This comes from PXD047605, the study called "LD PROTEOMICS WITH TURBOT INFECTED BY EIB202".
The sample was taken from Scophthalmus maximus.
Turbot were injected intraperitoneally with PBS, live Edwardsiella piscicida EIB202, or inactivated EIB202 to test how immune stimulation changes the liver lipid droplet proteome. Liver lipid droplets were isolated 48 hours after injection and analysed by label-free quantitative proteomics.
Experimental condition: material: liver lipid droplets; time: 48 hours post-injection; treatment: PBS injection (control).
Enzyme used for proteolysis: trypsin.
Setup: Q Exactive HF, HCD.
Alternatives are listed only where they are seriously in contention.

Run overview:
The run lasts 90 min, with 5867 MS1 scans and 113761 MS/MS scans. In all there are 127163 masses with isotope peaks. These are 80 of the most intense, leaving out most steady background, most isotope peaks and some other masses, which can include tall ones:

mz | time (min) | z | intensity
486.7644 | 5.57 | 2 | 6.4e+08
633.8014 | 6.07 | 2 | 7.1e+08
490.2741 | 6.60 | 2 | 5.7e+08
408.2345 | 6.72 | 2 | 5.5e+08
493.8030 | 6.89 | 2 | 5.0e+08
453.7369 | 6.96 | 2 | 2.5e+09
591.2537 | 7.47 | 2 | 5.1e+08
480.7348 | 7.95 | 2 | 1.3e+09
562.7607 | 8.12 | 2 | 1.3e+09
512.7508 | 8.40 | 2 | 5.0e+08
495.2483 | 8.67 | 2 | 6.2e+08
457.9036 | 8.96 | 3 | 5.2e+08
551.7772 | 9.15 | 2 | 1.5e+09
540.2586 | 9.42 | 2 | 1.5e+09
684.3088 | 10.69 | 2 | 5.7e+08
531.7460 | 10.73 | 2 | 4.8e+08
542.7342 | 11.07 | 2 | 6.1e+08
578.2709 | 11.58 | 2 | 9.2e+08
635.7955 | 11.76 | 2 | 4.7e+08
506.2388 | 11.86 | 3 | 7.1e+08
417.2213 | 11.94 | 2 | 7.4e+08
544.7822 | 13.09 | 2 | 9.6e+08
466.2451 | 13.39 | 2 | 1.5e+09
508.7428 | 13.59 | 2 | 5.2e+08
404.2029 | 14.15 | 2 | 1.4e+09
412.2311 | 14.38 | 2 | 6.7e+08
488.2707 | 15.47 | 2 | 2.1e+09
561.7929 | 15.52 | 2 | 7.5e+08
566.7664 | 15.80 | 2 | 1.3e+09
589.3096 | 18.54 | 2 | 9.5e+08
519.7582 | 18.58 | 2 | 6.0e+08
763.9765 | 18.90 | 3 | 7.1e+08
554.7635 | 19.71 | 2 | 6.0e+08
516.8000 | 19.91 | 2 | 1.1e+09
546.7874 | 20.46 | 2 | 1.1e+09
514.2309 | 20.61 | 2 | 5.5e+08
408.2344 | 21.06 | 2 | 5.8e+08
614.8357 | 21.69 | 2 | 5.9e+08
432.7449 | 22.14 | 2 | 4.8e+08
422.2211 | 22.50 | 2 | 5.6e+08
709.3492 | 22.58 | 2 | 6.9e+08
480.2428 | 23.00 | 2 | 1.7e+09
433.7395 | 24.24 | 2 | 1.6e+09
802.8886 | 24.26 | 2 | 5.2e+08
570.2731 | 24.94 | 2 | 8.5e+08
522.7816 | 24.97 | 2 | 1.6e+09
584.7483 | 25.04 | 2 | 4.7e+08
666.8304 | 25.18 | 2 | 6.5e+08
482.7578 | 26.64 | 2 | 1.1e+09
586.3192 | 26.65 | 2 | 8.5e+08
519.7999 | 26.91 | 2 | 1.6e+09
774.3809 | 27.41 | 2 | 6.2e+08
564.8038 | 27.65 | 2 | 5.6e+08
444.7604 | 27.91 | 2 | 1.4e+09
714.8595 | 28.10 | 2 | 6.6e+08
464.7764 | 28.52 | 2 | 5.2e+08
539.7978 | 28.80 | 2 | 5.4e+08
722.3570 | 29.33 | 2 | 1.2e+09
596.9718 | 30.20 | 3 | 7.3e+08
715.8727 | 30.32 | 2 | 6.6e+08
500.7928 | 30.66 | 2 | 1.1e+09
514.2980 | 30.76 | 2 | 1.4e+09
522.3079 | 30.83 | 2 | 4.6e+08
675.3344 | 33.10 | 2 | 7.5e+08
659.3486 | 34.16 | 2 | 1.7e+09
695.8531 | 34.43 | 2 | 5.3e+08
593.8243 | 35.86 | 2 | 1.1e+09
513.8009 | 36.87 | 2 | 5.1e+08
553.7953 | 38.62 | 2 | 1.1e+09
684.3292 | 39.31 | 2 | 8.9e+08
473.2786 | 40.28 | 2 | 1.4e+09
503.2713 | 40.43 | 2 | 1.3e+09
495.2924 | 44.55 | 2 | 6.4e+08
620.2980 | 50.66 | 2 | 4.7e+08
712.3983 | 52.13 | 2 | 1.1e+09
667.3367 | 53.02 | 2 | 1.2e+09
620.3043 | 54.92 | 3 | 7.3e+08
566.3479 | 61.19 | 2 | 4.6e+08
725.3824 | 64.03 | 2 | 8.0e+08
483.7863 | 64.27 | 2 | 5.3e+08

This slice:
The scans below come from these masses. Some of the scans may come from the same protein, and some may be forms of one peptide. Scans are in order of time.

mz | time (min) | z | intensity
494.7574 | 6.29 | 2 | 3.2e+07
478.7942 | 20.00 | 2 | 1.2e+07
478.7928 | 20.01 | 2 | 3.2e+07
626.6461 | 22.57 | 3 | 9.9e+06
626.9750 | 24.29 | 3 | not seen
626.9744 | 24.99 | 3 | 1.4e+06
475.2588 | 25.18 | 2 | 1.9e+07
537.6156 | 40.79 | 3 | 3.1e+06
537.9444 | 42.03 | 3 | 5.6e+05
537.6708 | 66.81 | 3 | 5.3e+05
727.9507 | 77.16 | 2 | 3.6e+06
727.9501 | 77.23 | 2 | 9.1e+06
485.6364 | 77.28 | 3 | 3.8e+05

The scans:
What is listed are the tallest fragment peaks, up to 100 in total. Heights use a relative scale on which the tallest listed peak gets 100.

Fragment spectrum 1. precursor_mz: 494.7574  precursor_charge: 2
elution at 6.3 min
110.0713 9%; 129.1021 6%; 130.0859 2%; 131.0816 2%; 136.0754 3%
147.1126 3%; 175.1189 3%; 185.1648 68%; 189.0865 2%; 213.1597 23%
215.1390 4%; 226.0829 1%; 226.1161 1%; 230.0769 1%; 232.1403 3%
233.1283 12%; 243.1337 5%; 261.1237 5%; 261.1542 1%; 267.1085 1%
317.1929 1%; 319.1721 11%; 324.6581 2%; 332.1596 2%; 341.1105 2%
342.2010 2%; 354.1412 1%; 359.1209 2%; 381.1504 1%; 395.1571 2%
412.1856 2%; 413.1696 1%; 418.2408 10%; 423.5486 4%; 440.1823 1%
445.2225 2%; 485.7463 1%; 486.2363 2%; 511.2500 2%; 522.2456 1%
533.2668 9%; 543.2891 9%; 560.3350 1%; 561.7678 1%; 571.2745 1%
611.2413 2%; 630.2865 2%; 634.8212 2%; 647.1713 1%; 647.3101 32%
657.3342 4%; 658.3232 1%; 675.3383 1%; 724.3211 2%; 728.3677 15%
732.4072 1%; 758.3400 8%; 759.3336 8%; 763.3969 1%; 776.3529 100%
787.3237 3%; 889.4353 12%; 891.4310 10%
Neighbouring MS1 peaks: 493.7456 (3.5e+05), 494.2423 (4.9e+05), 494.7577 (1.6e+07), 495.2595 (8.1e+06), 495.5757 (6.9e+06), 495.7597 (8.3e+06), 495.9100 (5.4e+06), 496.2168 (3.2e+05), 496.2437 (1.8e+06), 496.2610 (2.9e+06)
Possible identities:
  VIENDVSGR, 99%
Source protein: Microsomal triglyceride transfer protein (A0A089GR61)
Explained peaks:
175.1189 → y1
232.1403 → y2
319.1721 → y3
418.2408 → y4
533.2668 → y5
647.3101 → y6
776.3529 → y7
889.4353 → y8
445.2225 → y8^2
213.1597 → b2
342.2010 → b3
571.2745 → b5
630.2865 → y6-17
758.3400 → y7-18
759.3336 → y7-17
185.1648 → a2
485.7463 → parent-18^2
215.1390 → int IE-28
230.0769 → int ND
243.1337 → int IE
341.1105 → int END-18
359.1209 → int END
Likely also present: SEHEQLLHSYNK [z=3] - y1 147.1126, y2 261.1542, b3 354.1412, y4 511.2500, b5 611.2413, b6 724.3211

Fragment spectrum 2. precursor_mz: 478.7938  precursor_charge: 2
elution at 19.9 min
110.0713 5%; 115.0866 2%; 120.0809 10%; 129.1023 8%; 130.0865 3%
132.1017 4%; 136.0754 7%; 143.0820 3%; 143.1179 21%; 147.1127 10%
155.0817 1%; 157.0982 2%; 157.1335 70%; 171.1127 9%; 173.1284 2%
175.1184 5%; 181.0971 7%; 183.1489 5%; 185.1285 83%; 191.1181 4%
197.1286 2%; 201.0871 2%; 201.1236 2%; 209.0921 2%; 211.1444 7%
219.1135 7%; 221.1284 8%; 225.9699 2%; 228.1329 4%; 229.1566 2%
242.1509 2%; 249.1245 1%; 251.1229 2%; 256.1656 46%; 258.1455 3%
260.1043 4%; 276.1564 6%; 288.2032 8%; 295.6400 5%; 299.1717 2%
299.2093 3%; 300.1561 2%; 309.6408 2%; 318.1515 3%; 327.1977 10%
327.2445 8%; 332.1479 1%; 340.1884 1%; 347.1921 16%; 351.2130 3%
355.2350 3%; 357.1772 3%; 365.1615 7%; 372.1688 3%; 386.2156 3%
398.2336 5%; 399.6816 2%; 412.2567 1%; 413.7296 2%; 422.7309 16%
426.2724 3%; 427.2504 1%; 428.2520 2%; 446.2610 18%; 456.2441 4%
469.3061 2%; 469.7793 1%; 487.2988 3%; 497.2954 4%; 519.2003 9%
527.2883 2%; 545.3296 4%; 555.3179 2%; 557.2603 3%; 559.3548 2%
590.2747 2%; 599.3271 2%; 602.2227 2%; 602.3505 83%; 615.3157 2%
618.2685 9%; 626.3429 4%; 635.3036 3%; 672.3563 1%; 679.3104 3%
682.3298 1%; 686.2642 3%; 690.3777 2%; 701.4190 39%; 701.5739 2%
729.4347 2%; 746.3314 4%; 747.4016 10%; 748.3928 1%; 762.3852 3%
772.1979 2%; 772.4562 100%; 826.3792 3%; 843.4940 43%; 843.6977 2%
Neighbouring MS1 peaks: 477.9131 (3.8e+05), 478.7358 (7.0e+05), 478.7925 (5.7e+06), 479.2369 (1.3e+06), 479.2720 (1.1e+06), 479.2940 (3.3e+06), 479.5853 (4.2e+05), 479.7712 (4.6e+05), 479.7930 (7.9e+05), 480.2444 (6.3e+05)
Possible identities:
  LAAVGVVAEK, 99%
Source protein: Microsomal triglyceride transfer protein (A0A089GR61)
Explained peaks:
147.1127 → y1
276.1564 → y2
347.1921 → y3
446.2610 → y4
545.3296 → y5
602.3505 → y6
701.4190 → y7
351.2130 → y7^2
772.4562 → y8
843.4940 → y9
185.1285 → b2
256.1656 → b3
355.2350 → b4
412.2567 → b5
129.1023 → y1-18
130.0865 → y1-17
258.1455 → y2-18
428.2520 → y4-18
157.1335 → a2
115.0866 → int AA-28
143.0820 → int AA
143.1179 → int AV-28
157.0982 → int VG
171.1127 → int AV
201.0871 → int AE
228.1329 → int AVG
242.1509 → int AAV
299.1717 → int AAVG
300.1561 → int VAE
Likely also present: LPGSTVDIR [z=2] - y1 175.1184, b2 211.1444, y2 288.2032, b5 456.2441, b6 555.3179, y6 690.3777, y7 747.4016

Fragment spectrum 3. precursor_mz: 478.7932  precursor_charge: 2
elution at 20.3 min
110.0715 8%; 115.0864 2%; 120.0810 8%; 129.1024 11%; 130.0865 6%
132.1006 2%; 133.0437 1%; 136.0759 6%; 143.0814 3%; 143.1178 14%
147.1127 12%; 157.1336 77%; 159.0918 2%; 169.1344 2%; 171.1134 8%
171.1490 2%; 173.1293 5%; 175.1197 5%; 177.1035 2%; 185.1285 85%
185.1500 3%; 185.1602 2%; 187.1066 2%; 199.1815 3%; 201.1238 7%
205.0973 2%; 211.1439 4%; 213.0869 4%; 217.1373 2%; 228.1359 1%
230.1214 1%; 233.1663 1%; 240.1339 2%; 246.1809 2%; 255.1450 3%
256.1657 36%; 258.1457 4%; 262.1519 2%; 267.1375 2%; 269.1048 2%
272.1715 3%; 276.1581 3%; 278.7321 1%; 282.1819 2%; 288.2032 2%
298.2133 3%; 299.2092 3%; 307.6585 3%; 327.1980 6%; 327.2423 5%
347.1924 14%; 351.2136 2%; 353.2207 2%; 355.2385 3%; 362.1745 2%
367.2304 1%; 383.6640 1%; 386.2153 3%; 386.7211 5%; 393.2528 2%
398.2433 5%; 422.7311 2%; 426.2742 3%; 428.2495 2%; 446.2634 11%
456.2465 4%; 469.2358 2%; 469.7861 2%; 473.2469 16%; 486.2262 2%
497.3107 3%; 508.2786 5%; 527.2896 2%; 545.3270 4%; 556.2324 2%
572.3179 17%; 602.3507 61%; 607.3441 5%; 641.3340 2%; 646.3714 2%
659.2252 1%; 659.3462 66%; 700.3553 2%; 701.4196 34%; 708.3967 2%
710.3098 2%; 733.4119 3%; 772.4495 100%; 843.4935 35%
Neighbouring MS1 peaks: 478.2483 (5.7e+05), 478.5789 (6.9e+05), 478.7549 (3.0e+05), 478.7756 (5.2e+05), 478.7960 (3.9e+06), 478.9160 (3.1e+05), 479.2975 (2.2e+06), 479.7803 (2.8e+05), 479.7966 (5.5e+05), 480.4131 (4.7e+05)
Same precursor as scan 2 and at about the same time. Shared peaks include that scan's y3, y4, y5, y6, y7, y7^2, y8 and y9.
Possible identities:
  LAAVGVVAEK, 99%
Source protein: Microsomal triglyceride transfer protein (A0A089GR61)
Explained peaks:
147.1127 → y1
276.1581 → y2
347.1924 → y3
446.2634 → y4
545.3270 → y5
602.3507 → y6
701.4196 → y7
351.2136 → y7^2
772.4495 → y8
843.4935 → y9
185.1285 → b2
256.1657 → b3
129.1024 → y1-18
130.0865 → y1-17
258.1457 → y2-18
428.2495 → y4-18
157.1336 → a2
469.7861 → parent-18^2
115.0864 → int AA-28
143.0814 → int AA
143.1178 → int AV-28
171.1134 → int AV
228.1359 → int AVG

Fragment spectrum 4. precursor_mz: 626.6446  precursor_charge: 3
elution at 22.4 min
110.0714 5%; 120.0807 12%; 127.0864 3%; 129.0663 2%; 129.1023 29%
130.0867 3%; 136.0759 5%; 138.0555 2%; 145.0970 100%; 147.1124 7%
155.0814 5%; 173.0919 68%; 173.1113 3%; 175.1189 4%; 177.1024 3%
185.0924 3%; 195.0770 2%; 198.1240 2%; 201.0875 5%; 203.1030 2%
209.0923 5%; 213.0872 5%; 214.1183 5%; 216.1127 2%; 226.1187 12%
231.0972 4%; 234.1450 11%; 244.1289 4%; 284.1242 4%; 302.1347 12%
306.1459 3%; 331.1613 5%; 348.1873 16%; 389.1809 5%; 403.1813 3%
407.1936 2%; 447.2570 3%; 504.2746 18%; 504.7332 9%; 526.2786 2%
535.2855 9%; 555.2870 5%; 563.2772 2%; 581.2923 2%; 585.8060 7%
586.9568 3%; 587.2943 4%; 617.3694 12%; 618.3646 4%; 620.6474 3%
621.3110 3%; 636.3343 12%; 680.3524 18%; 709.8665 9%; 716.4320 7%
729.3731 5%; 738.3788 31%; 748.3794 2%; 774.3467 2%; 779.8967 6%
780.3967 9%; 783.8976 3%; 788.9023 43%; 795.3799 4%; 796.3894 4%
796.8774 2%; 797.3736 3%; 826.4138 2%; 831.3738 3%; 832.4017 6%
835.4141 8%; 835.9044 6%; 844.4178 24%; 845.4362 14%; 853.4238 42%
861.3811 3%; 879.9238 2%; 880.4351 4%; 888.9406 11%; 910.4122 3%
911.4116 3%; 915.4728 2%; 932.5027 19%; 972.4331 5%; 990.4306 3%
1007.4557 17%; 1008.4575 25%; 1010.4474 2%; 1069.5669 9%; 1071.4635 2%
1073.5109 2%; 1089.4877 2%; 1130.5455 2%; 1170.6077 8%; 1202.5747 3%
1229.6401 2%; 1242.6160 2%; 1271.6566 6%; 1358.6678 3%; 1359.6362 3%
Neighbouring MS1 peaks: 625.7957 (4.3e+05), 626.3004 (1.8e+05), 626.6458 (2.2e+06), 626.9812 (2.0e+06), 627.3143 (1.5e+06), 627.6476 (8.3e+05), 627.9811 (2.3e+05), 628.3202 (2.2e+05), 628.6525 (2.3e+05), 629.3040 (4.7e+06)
Possible identities:
  TAETGFTTHSEVLGVNSK, 99%
Source protein: Microsomal triglyceride transfer protein (A0A089GR61)
Explained peaks:
147.1124 → y1
234.1450 → y2
348.1873 → y3
447.2570 → y4
504.2746 → y5
716.4320 → y7
932.5027 → y9
1069.5669 → y10
535.2855 → y10^2
1170.6077 → y11
585.8060 → y11^2
1271.6566 → y12
636.3343 → y12^2
709.8665 → y13^2
738.3788 → y14^2
788.9023 → y15^2
853.4238 → y16^2
888.9406 → y17^2
173.0919 → b2
302.1347 → b3
403.1813 → b4
129.1023 → y1-18
130.0867 → y1-17
331.1613 → y3-17
244.1289 → y5-17^2
915.4728 → y9-17
526.2786 → y10-18^2
729.3731 → y14-18^2
779.8967 → y15-18^2
780.3967 → y15-17^2
844.4178 → y16-18^2
880.4351 → y17-17^2
155.0814 → b2-18
284.1242 → b3-18
145.0970 → a2
620.6474 → parent-18^3
185.0924 → int TT-18
201.0875 → int AE
203.1030 → int TT
213.0872 → int ET-18
214.1183 → int VN
231.0972 → int ET
306.1459 → int TGF
407.1936 → int TGFT
110.0714 → Imm-H
120.0807 → Imm-F

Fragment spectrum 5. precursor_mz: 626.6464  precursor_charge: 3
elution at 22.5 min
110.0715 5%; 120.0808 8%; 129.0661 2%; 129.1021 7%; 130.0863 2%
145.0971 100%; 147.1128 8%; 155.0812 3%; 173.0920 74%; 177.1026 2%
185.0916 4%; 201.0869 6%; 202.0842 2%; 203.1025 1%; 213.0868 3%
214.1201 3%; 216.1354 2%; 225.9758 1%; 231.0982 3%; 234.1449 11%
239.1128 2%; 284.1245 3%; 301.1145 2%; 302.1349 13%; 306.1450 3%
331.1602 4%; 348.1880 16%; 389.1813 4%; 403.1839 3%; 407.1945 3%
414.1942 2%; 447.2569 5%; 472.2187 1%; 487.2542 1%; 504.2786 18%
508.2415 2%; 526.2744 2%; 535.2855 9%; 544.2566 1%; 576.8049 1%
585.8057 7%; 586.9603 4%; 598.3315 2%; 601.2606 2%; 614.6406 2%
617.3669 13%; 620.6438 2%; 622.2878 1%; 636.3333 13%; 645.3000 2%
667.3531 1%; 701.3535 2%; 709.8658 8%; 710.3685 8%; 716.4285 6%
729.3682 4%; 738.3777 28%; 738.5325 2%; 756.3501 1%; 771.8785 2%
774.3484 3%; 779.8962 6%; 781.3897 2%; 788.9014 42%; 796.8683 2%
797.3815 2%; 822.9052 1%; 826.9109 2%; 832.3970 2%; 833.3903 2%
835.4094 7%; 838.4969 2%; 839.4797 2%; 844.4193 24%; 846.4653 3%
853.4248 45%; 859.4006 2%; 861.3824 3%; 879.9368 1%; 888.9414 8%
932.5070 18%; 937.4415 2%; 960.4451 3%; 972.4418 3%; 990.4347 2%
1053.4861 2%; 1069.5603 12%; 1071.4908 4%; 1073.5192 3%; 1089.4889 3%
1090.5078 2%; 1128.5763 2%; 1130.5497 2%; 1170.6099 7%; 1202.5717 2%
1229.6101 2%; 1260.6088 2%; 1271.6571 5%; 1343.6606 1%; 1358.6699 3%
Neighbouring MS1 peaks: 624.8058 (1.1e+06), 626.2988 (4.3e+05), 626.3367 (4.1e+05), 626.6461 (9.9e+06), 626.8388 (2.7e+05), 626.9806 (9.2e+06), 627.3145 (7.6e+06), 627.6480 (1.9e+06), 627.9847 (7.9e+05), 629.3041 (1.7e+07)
The same precursor as scan 4 and at about the same time. Shared peaks include that scan's y11^2, y12, y12^2, y13^2, y14^2, y15^2, y16^2 and y17^2.
Possible identities:
  TAETGFTTHSEVLGVNSK, 99%
Source protein: Microsomal triglyceride transfer protein (A0A089GR61)
Explained peaks:
147.1128 → y1
234.1449 → y2
348.1880 → y3
447.2569 → y4
504.2786 → y5
617.3669 → y6
716.4285 → y7
932.5070 → y9
1069.5603 → y10
535.2855 → y10^2
1170.6099 → y11
585.8057 → y11^2
1271.6571 → y12
636.3333 → y12^2
709.8658 → y13^2
738.3777 → y14^2
788.9014 → y15^2
853.4248 → y16^2
888.9414 → y17^2
173.0920 → b2
302.1349 → b3
403.1839 → b4
822.9052 → b16^2
129.1021 → y1-18
130.0863 → y1-17
216.1354 → y2-18
331.1602 → y3-17
487.2542 → y5-17
526.2744 → y10-18^2
576.8049 → y11-18^2
701.3535 → y13-17^2
729.3682 → y14-18^2
779.8962 → y15-18^2
844.4193 → y16-18^2
879.9368 → y17-18^2
155.0812 → b2-18
284.1245 → b3-18
622.2878 → b12-18^2
145.0971 → a2
620.6438 → parent-18^3
185.0916 → int TT-18
201.0869 → int AE
202.0842 → int NS
203.1025 → int TT
213.0868 → int ET-18
214.1201 → int VN
231.0982 → int ET
239.1128 → int TH
306.1450 → int TGF
407.1945 → int TGFT
110.0715 → Imm-H
120.0808 → Imm-F
710.3685 → y13^2 M+1

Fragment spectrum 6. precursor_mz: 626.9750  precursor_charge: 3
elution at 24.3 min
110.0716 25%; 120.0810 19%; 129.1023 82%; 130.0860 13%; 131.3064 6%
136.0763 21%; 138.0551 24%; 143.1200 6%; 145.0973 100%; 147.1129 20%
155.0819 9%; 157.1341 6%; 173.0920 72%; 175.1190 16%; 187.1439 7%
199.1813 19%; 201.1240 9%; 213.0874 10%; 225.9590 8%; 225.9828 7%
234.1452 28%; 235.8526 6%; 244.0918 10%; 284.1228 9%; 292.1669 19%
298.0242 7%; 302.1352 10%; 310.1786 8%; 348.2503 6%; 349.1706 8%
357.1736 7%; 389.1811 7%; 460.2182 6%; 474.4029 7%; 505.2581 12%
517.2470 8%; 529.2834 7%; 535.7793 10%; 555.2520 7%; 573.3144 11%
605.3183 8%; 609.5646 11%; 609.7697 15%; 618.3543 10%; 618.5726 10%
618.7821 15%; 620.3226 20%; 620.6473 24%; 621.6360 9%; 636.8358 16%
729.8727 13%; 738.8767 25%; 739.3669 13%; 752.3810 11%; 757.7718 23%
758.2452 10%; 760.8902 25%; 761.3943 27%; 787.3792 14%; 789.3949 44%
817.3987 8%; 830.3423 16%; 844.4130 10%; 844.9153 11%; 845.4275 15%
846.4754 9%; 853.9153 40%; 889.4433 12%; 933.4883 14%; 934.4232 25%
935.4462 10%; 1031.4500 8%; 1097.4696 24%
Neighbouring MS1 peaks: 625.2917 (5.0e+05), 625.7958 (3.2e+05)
Against scan 5, the neutral mass is about 0.99 Da heavier. Shared peaks include that scan's b2, b3, y1 and y2. Shifted by that mass, divided by the ion's charge: scan 5's y3 to 349.1706, y5 to 505.2581, y6 to 618.3543, y9 to 933.4883, y10^2 to 535.7793.
Possible identities:
  TAETGFTTHSEVLGVN[Deamidated]SK, 99%
Source protein: Microsomal triglyceride transfer protein (A0A089GR61)
Explained peaks:
147.1129 → y1
234.1452 → y2
349.1706 → y3
505.2581 → y5
618.3543 → y6
933.4883 → y9
535.7793 → y10^2
738.8767 → y14^2
789.3949 → y15^2
853.9153 → y16^2
889.4433 → y17^2
173.0920 → b2
302.1352 → b3
129.1023 → y1-18
130.0860 → y1-17
729.8727 → y14-18^2
844.9153 → y16-18^2
155.0819 → b2-18
284.1228 → b3-18
145.0973 → a2
110.0716 → Imm-H
120.0810 → Imm-F

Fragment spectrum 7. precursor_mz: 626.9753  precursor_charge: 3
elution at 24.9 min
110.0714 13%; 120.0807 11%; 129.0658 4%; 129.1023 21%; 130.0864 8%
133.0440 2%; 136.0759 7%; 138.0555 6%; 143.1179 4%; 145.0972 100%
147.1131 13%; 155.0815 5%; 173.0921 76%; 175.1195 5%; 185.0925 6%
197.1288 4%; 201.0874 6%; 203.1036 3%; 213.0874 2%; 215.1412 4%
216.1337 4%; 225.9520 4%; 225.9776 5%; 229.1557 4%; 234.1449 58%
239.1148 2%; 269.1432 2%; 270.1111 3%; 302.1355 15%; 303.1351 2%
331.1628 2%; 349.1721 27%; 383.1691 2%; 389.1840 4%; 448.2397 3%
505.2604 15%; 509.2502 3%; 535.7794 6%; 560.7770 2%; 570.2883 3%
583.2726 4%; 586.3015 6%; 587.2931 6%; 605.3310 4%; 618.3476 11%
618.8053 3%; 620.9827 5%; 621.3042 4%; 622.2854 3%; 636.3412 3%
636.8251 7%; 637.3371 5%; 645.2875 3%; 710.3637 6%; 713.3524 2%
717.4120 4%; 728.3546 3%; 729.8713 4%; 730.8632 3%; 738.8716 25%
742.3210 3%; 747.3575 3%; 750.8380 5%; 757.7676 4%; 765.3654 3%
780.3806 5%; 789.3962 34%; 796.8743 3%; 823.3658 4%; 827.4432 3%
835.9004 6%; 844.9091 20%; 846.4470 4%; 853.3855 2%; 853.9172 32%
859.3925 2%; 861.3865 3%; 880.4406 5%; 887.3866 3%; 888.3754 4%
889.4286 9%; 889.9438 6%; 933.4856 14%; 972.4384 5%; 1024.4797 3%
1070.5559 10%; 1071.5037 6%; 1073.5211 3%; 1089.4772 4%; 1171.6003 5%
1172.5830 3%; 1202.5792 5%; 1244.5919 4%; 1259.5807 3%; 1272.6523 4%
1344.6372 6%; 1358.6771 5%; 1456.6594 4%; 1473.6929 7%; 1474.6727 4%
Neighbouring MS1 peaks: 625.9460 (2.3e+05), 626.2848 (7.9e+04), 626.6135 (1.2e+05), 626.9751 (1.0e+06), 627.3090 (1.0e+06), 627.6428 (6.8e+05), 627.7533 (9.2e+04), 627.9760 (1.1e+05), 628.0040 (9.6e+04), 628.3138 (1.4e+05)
The same precursor as scan 6. Shared peaks include that scan's y5, y6, y9, y10^2, y14^2, y15^2, y16^2 and y17^2.
Possible identities:
  TAETGFTTHSEVLGVN[Deamidated]SK, 99%
Source protein: Microsomal triglyceride transfer protein (A0A089GR61)
Explained peaks:
147.1131 → y1
234.1449 → y2
349.1721 → y3
448.2397 → y4
505.2604 → y5
618.3476 → y6
717.4120 → y7
933.4856 → y9
1070.5559 → y10
535.7794 → y10^2
1171.6003 → y11
586.3015 → y11^2
1272.6523 → y12
636.8251 → y12^2
710.3637 → y13^2
738.8716 → y14^2
789.3962 → y15^2
853.9172 → y16^2
889.4286 → y17^2
173.0921 → b2
302.1355 → b3
129.1023 → y1-18
130.0864 → y1-17
216.1337 → y2-18
331.1628 → y3-18
729.8713 → y14-18^2
780.3806 → y15-18^2
844.9091 → y16-18^2
880.4406 → y17-18^2
155.0815 → b2-18
622.2854 → b12-18^2
145.0972 → a2
621.3042 → parent-17^3
185.0925 → int TT-18
201.0874 → int AE
203.1036 → int TT
239.1148 → int TH
110.0714 → Imm-H
120.0807 → Imm-F

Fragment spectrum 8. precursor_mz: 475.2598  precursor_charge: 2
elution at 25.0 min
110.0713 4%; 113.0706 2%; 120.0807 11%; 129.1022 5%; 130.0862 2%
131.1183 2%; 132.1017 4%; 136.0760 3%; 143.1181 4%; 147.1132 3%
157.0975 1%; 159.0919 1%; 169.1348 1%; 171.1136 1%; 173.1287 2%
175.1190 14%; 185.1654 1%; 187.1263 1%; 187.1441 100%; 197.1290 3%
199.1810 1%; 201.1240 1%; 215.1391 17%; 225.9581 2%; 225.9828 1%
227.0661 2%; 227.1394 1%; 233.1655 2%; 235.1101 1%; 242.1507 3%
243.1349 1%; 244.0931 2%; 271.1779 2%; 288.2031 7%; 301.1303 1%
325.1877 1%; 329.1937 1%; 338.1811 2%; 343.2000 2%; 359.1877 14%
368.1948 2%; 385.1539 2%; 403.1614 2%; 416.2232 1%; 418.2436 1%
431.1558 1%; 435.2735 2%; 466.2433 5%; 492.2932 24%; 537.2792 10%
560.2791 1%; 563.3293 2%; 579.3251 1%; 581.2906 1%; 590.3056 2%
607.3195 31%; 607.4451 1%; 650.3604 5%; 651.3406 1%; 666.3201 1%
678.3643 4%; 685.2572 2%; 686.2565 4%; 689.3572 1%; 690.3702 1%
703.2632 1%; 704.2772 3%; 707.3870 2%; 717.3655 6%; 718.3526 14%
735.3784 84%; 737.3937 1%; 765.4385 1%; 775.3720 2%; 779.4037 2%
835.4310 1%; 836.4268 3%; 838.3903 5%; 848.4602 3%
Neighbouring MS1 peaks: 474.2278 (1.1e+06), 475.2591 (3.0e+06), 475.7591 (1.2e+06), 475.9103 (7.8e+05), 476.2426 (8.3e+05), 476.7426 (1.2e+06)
Possible identities:
  TLQDGFIR, 99%
Source protein: Microsomal triglyceride transfer protein (A0A089GR61)
Explained peaks:
175.1190 → y1
288.2031 → y2
435.2735 → y3
492.2932 → y4
607.3195 → y5
735.3784 → y6
368.1948 → y6^2
848.4602 → y7
215.1391 → b2
343.2000 → b3
271.1779 → y2-17
418.2436 → y3-17
717.3655 → y6-18
718.3526 → y6-17
359.1877 → y6-18^2
416.2232 → y7-17^2
197.1290 → b2-18
325.1877 → b3-18
187.1441 → a2
242.1507 → int LQ
244.0931 → int QD
120.0807 → Imm-F

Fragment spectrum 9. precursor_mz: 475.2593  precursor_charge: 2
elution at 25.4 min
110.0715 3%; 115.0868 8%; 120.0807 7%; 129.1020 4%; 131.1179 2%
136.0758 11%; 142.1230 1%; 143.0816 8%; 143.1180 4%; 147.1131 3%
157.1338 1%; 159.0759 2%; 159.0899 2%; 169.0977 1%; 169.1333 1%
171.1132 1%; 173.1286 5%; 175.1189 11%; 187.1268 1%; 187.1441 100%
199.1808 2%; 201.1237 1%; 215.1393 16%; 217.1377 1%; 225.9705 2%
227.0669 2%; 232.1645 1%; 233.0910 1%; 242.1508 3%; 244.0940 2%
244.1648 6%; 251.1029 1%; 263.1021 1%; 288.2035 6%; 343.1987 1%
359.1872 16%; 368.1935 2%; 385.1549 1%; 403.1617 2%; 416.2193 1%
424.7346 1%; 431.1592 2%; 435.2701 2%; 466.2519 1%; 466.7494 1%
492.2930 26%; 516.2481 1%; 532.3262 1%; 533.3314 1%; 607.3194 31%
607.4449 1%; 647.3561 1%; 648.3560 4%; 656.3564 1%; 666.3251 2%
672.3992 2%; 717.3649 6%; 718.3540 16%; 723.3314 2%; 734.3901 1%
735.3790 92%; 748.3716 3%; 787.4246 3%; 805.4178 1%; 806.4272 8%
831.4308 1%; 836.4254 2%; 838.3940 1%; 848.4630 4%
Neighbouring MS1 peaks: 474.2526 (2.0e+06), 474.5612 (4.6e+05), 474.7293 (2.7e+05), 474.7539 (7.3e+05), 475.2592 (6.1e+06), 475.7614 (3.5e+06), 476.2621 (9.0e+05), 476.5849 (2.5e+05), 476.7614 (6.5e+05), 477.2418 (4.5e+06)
Same precursor as scan 8 and at about the same time. Shared peaks include scan 8's y1, y2, y3, y4, y5, y6, y6^2 and y7.
Possible identities:
  TLQDGFIR, 99%
Source protein: Microsomal triglyceride transfer protein (A0A089GR61)
Explained peaks:
175.1189 → y1
288.2035 → y2
435.2701 → y3
492.2930 → y4
607.3194 → y5
735.3790 → y6
368.1935 → y6^2
848.4630 → y7
424.7346 → y7^2
215.1393 → b2
343.1987 → b3
717.3649 → y6-18
718.3540 → y6-17
359.1872 → y6-18^2
831.4308 → y7-17
416.2193 → y7-17^2
187.1441 → a2
466.2519 → parent-18^2
466.7494 → parent-17^2
242.1508 → int LQ
244.0940 → int QD
120.0807 → Imm-F

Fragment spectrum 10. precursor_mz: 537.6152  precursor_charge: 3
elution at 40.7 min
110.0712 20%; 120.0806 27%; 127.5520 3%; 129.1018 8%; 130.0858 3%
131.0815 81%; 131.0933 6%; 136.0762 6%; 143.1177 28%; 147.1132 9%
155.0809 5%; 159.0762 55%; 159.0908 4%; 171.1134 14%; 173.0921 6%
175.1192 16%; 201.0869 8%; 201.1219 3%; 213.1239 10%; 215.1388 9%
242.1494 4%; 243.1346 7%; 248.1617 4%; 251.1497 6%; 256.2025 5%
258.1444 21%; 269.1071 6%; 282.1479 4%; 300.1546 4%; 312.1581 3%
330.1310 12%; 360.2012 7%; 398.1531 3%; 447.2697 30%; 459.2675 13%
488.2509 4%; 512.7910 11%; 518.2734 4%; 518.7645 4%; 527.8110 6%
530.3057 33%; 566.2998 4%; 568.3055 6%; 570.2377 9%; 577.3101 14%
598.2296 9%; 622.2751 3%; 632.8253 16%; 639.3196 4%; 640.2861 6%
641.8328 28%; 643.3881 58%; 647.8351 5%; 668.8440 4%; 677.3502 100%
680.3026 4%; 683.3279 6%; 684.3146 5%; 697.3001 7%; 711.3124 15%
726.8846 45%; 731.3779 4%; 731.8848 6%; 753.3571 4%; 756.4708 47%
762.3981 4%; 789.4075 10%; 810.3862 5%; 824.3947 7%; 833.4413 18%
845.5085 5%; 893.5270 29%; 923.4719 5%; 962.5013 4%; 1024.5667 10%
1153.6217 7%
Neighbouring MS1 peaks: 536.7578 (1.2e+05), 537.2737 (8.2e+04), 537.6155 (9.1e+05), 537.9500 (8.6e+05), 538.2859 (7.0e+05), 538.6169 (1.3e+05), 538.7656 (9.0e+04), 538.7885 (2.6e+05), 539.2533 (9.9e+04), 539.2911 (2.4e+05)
Possible identities:
  SAVAEEMHLLAVNAR, 99%
Source protein: Microsomal triglyceride transfer protein (A0A089GR61)
Explained peaks:
175.1192 → y1
360.2012 → y3
459.2675 → y4
530.3057 → y5
643.3881 → y6
756.4708 → y7
893.5270 → y8
447.2697 → y8^2
1024.5667 → y9
512.7910 → y9^2
1153.6217 → y10
577.3101 → y10^2
641.8328 → y11^2
677.3502 → y12^2
726.8846 → y13^2
762.3981 → y14^2
159.0762 → b2
258.1444 → b3
568.3055 → y10-18^2
632.8253 → y11-18^2
668.8440 → y12-17^2
131.0815 → a2
143.1177 → int AV-28
171.1134 → int AV
173.0921 → int AE-28
201.0869 → int AE
242.1494 → int AVA
251.1497 → int HL
269.1071 → int MH
300.1546 → int VAE
330.1310 → int AEE
110.0712 → Imm-H

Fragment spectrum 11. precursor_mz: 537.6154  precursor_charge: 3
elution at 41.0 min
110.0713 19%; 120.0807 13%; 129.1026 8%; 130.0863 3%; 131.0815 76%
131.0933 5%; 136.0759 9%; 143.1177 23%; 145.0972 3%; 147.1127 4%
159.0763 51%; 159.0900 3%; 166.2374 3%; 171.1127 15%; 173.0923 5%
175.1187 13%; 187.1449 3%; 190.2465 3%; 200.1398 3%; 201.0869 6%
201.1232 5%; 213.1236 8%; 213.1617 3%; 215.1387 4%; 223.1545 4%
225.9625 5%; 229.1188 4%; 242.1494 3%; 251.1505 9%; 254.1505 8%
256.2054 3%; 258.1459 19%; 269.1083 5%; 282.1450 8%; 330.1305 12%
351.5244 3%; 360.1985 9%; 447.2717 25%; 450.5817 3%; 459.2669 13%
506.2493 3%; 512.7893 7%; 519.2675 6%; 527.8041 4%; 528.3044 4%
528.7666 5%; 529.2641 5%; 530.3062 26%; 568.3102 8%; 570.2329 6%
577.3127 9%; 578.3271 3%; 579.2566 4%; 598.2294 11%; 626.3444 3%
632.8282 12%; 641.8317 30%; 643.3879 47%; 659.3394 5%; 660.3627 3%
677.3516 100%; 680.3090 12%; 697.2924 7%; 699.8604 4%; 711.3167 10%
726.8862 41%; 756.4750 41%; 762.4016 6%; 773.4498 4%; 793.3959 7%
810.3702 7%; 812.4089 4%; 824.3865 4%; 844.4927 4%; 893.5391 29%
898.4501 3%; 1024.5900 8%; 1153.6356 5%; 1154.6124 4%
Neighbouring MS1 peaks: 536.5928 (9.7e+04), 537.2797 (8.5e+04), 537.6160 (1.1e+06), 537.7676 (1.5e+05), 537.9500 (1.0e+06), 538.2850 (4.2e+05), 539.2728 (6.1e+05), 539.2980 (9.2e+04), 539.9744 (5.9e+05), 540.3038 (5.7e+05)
The same precursor as scan 10 and at about the same time. Shared peaks include scan 10's y8, y8^2, y9^2, y10^2, y11^2, y12^2, y13^2 and y14^2.
Possible identities:
  SAVAEEMHLLAVNAR, 99%
Source protein: Microsomal triglyceride transfer protein (A0A089GR61)
Explained peaks:
175.1187 → y1
360.1985 → y3
459.2669 → y4
530.3062 → y5
643.3879 → y6
756.4750 → y7
893.5391 → y8
447.2717 → y8^2
512.7893 → y9^2
577.3127 → y10^2
641.8317 → y11^2
677.3516 → y12^2
726.8862 → y13^2
762.4016 → y14^2
159.0763 → b2
258.1459 → b3
568.3102 → y10-18^2
632.8282 → y11-18^2
131.0815 → a2
143.1177 → int AV-28
171.1127 → int AV
173.0923 → int AE-28
201.0869 → int AE
223.1545 → int HL-28
242.1494 → int AVA
251.1505 → int HL
269.1083 → int MH
330.1305 → int AEE
110.0713 → Imm-H

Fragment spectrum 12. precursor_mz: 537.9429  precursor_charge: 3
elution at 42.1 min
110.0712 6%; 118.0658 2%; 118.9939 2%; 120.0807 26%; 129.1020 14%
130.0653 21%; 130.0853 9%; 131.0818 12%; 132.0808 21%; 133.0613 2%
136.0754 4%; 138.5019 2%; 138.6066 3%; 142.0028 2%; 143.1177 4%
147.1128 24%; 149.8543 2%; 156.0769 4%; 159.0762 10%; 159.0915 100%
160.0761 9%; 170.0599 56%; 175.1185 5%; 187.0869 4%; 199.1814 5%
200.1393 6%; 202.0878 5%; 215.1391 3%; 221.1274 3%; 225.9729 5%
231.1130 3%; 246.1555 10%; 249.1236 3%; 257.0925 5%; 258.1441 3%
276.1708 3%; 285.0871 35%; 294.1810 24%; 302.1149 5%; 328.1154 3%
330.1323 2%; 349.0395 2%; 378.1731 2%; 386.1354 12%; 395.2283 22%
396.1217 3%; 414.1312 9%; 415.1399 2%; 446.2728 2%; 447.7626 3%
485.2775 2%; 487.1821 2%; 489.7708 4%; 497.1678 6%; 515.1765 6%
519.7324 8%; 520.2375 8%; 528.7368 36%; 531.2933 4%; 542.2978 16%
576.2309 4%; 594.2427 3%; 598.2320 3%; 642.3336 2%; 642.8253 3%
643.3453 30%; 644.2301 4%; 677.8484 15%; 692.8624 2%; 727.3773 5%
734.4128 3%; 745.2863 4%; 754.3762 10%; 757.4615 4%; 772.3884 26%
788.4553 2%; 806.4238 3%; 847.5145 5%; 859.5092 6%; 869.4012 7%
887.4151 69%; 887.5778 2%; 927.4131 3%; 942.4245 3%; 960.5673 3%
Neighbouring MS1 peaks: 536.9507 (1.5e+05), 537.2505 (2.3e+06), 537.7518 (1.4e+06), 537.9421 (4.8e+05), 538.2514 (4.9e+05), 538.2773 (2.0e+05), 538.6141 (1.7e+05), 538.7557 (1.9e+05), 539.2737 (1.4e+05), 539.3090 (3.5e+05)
Relative to scan 11, this peptide measures about 0.98 Da heavier. Recurring here: that scan's b2, b3 and y1. Shifted by that mass, divided by the ion's charge: that scan's y5 to 531.2933, y7 to 757.4615, y8^2 to 447.7626, y11^2 to 642.3336, y12^2 to 677.8484.
Possible identities:
  SAVAEEMHLLAVN[Deamidated]AR, 55%
Source protein: Microsomal triglyceride transfer protein (A0A089GR61), if the peptide is right
Explained peaks:
175.1185 → y1
246.1555 → y2
531.2933 → y5
757.4615 → y7
447.7626 → y8^2
642.3336 → y11^2
677.8484 → y12^2
727.3773 → y13^2
159.0762 → b2
258.1441 → b3
754.3762 → y14-17^2
131.0818 → a2
110.0712 → Imm-H

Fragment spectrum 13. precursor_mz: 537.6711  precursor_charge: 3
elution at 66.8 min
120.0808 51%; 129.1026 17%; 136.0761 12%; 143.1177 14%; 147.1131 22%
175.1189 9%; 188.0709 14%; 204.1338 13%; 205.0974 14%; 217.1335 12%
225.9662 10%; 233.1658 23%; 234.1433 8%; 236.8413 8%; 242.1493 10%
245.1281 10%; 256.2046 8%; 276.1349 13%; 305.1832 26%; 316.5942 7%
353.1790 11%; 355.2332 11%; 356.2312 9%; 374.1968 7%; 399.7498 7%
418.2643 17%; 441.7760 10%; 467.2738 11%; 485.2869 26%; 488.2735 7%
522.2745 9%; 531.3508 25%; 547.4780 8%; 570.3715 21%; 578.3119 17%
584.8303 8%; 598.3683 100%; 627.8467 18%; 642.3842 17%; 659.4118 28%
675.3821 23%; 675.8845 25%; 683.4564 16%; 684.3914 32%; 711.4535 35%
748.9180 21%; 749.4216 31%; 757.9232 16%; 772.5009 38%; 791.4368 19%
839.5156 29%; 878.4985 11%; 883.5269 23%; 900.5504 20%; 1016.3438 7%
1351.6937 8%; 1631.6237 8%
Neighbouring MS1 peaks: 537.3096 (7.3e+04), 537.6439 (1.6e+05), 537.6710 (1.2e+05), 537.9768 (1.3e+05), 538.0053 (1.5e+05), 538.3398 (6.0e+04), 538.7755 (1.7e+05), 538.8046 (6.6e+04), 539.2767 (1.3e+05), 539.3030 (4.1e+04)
Possible identities:
  RGLASLLQLQLITGK, 99%
Source protein: Microsomal triglyceride transfer protein (A0A089GR61)
Explained peaks:
147.1131 → y1
204.1338 → y2
305.1832 → y3
418.2643 → y4
531.3508 → y5
659.4118 → y6
772.5009 → y7
900.5504 → y8
485.2869 → b5
598.3683 → b6
711.4535 → b7
356.2312 → b7^2
839.5156 → b8
129.1026 → y1-18
642.3842 → y6-17
883.5269 → y8-17
441.7760 → y8-18^2
467.2738 → b5-18
234.1433 → b5-18^2
570.3715 → a6
683.4564 → a7
242.1493 → int LQ
355.2332 → int LLQ

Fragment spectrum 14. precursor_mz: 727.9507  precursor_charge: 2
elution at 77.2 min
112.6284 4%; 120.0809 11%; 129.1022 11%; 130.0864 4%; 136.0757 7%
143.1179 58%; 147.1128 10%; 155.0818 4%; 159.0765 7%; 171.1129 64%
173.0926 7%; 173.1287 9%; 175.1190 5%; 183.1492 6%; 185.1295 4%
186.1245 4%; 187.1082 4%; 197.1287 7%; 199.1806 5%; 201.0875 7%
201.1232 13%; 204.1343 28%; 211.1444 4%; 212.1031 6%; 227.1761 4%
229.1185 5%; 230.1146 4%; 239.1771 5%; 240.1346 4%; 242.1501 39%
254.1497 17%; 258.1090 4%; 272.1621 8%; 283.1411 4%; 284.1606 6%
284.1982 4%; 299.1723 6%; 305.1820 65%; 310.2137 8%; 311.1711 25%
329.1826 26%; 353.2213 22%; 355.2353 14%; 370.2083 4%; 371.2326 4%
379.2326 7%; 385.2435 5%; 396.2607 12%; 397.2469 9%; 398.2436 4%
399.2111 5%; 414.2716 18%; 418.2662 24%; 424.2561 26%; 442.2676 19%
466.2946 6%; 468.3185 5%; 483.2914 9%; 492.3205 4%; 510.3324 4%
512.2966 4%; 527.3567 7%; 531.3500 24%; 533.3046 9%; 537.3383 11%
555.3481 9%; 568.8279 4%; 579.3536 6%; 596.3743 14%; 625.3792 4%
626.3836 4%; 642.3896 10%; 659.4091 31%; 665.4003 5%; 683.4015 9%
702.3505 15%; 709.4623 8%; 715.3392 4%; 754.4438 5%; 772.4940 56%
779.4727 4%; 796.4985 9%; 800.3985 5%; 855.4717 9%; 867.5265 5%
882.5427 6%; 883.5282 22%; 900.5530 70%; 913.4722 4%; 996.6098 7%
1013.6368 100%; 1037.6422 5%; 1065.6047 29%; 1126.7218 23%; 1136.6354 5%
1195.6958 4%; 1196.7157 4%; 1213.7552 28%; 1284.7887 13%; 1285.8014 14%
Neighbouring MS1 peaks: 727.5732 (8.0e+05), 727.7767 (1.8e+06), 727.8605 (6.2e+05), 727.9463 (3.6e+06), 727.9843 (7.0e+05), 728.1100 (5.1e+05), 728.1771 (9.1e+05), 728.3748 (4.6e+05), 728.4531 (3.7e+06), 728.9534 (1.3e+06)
Relative to scan 13, this peptide measures about 156.10 Da lighter. Recurring here: that scan's y1, y2, y3, y4, y5, y6, y7 and y8. Moved by the same mass: that scan's b5 to 329.1826 (b4 here), b6 to 442.2676 (b5 here), b7 to 555.3481 (b6 here).
Possible identities:
  GLASLLQLQLITGK, 99%
Source protein: Microsomal triglyceride transfer protein (A0A089GR61)
Explained peaks:
147.1128 → y1
204.1343 → y2
305.1820 → y3
418.2662 → y4
531.3500 → y5
659.4091 → y6
772.4940 → y7
900.5530 → y8
1013.6368 → y9
1126.7218 → y10
1213.7552 → y11
1284.7887 → y12
171.1129 → b2
242.1501 → b3
329.1826 → b4
442.2676 → b5
555.3481 → b6
796.4985 → b8
1037.6422 → b10
129.1022 → y1-18
130.0864 → y1-17
186.1245 → y2-18
187.1082 → y2-17
882.5427 → y8-18
883.5282 → y8-17
996.6098 → y9-17
1196.7157 → y11-17
311.1711 → b4-18
424.2561 → b5-18
537.3383 → b6-18
665.4003 → b7-18
779.4727 → b8-17
143.1179 → a2
414.2716 → a5
527.3567 → a6
159.0765 → int AS
173.1287 → int SL-28
185.1295 → int LA
199.1806 → int LL-28
201.1232 → int SL
227.1761 → int LL
254.1497 → int LAS-18
272.1621 → int LAS
355.2353 → int LLQ
370.2083 → int QLQ
385.2435 → int LASL
468.3185 → int LLQL
483.2914 → int LQLQ
1285.8014 → y12 M+1

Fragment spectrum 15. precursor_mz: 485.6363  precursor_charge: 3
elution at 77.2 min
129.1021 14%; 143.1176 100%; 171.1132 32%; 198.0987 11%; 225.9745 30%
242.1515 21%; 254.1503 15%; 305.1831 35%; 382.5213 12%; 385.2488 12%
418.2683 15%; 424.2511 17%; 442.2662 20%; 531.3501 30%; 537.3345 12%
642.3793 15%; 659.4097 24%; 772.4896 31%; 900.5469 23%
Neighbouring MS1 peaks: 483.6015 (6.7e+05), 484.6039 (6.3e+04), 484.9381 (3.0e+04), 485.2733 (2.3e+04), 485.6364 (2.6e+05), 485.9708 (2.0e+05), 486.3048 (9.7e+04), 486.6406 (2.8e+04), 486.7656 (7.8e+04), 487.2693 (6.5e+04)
Same neutral mass as scan 14, in a different charge state and at about the same time. Shared peaks include that scan's b3, b5, y3, y4, y5, y6, y7 and y8.
Possible identities:
  GLASLLQLQLITGK, 99%
Source protein: Microsomal triglyceride transfer protein (A0A089GR61)
Explained peaks:
305.1831 → y3
418.2683 → y4
531.3501 → y5
659.4097 → y6
772.4896 → y7
900.5469 → y8
171.1132 → b2
242.1515 → b3
442.2662 → b5
129.1021 → y1-18
642.3793 → y6-17
424.2511 → b5-18
537.3345 → b6-18
143.1176 → a2

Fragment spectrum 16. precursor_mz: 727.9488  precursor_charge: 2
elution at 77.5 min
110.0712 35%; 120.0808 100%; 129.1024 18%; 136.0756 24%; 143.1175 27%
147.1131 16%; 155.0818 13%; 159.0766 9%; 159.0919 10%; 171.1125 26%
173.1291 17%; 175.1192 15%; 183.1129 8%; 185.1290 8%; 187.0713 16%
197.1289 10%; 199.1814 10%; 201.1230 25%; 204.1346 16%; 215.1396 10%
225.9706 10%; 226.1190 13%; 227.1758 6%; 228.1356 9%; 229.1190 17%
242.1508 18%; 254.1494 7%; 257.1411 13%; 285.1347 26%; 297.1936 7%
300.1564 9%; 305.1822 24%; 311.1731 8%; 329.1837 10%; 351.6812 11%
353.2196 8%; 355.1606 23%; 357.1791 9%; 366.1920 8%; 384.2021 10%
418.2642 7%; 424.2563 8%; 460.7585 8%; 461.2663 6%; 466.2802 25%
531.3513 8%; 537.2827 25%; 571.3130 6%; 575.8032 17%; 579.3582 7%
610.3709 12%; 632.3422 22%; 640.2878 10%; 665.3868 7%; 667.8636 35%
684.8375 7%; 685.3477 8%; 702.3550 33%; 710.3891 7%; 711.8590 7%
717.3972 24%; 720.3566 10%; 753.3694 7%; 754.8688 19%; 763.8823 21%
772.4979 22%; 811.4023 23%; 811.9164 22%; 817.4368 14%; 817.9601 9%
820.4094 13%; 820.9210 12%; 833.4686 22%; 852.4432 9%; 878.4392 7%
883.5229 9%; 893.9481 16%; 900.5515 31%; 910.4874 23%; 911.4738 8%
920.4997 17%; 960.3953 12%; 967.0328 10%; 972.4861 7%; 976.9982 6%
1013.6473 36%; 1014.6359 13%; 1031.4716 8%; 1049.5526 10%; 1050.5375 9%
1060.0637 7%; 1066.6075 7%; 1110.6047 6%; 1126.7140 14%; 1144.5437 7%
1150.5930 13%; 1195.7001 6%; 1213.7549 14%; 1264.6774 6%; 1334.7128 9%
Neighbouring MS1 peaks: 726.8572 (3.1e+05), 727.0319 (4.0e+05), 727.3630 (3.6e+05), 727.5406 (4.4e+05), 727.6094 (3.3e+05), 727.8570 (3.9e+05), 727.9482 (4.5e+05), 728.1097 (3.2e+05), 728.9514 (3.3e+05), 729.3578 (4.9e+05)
Same precursor as scan 14 and at about the same time. Shared peaks include that scan's y3, y4, y5, y7, y8, y9, y10 and y11.
Possible identities:
  GLASLLQLQLITGK, 99%
Source protein: Microsomal triglyceride transfer protein (A0A089GR61)
Explained peaks:
147.1131 → y1
204.1346 → y2
305.1822 → y3
418.2642 → y4
531.3513 → y5
772.4979 → y7
900.5515 → y8
1013.6473 → y9
1126.7140 → y10
1213.7549 → y11
171.1125 → b2
242.1508 → b3
329.1837 → b4
129.1024 → y1-18
883.5229 → y8-17
311.1731 → b4-18
424.2563 → b5-18
143.1175 → a2

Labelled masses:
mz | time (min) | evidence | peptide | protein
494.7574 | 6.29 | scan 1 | VIENDVSGR | Microsomal triglyceride transfer protein (A0A089GR61)
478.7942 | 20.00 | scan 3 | LAAVGVVAEK | Microsomal triglyceride transfer protein (A0A089GR61)
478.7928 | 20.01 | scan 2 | LAAVGVVAEK | Microsomal triglyceride transfer protein (A0A089GR61)
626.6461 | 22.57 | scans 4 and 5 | TAETGFTTHSEVLGVNSK | Microsomal triglyceride transfer protein (A0A089GR61)
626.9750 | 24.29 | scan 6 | TAETGFTTHSEVLGVN[Deamidated]SK | Microsomal triglyceride transfer protein (A0A089GR61)
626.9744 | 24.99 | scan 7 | TAETGFTTHSEVLGVN[Deamidated]SK | Microsomal triglyceride transfer protein (A0A089GR61)
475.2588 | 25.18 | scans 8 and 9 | TLQDGFIR | Microsomal triglyceride transfer protein (A0A089GR61)
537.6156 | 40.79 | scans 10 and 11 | SAVAEEMHLLAVNAR | Microsomal triglyceride transfer protein (A0A089GR61)
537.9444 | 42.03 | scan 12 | SAVAEEMHLLAVN[Deamidated]AR (uncertain) | Microsomal triglyceride transfer protein (A0A089GR61), if the peptide is right
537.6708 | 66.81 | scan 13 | RGLASLLQLQLITGK | Microsomal triglyceride transfer protein (A0A089GR61)
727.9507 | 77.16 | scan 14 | GLASLLQLQLITGK | Microsomal triglyceride transfer protein (A0A089GR61)
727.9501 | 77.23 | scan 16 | GLASLLQLQLITGK | Microsomal triglyceride transfer protein (A0A089GR61)
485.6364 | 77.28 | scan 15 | GLASLLQLQLITGK | Microsomal triglyceride transfer protein (A0A089GR61)

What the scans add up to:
- Scans 1, 2, 3, 4, 5, 6, 7, 8, 9, 10, 11, 13, 14, 15 and 16: 7 peptides of Microsomal triglyceride transfer protein (A0A089GR61). These scans cover residues 152-175, 198-215, 223-245 and 286-295 of its 888 residues. Scan 12 may belong here too.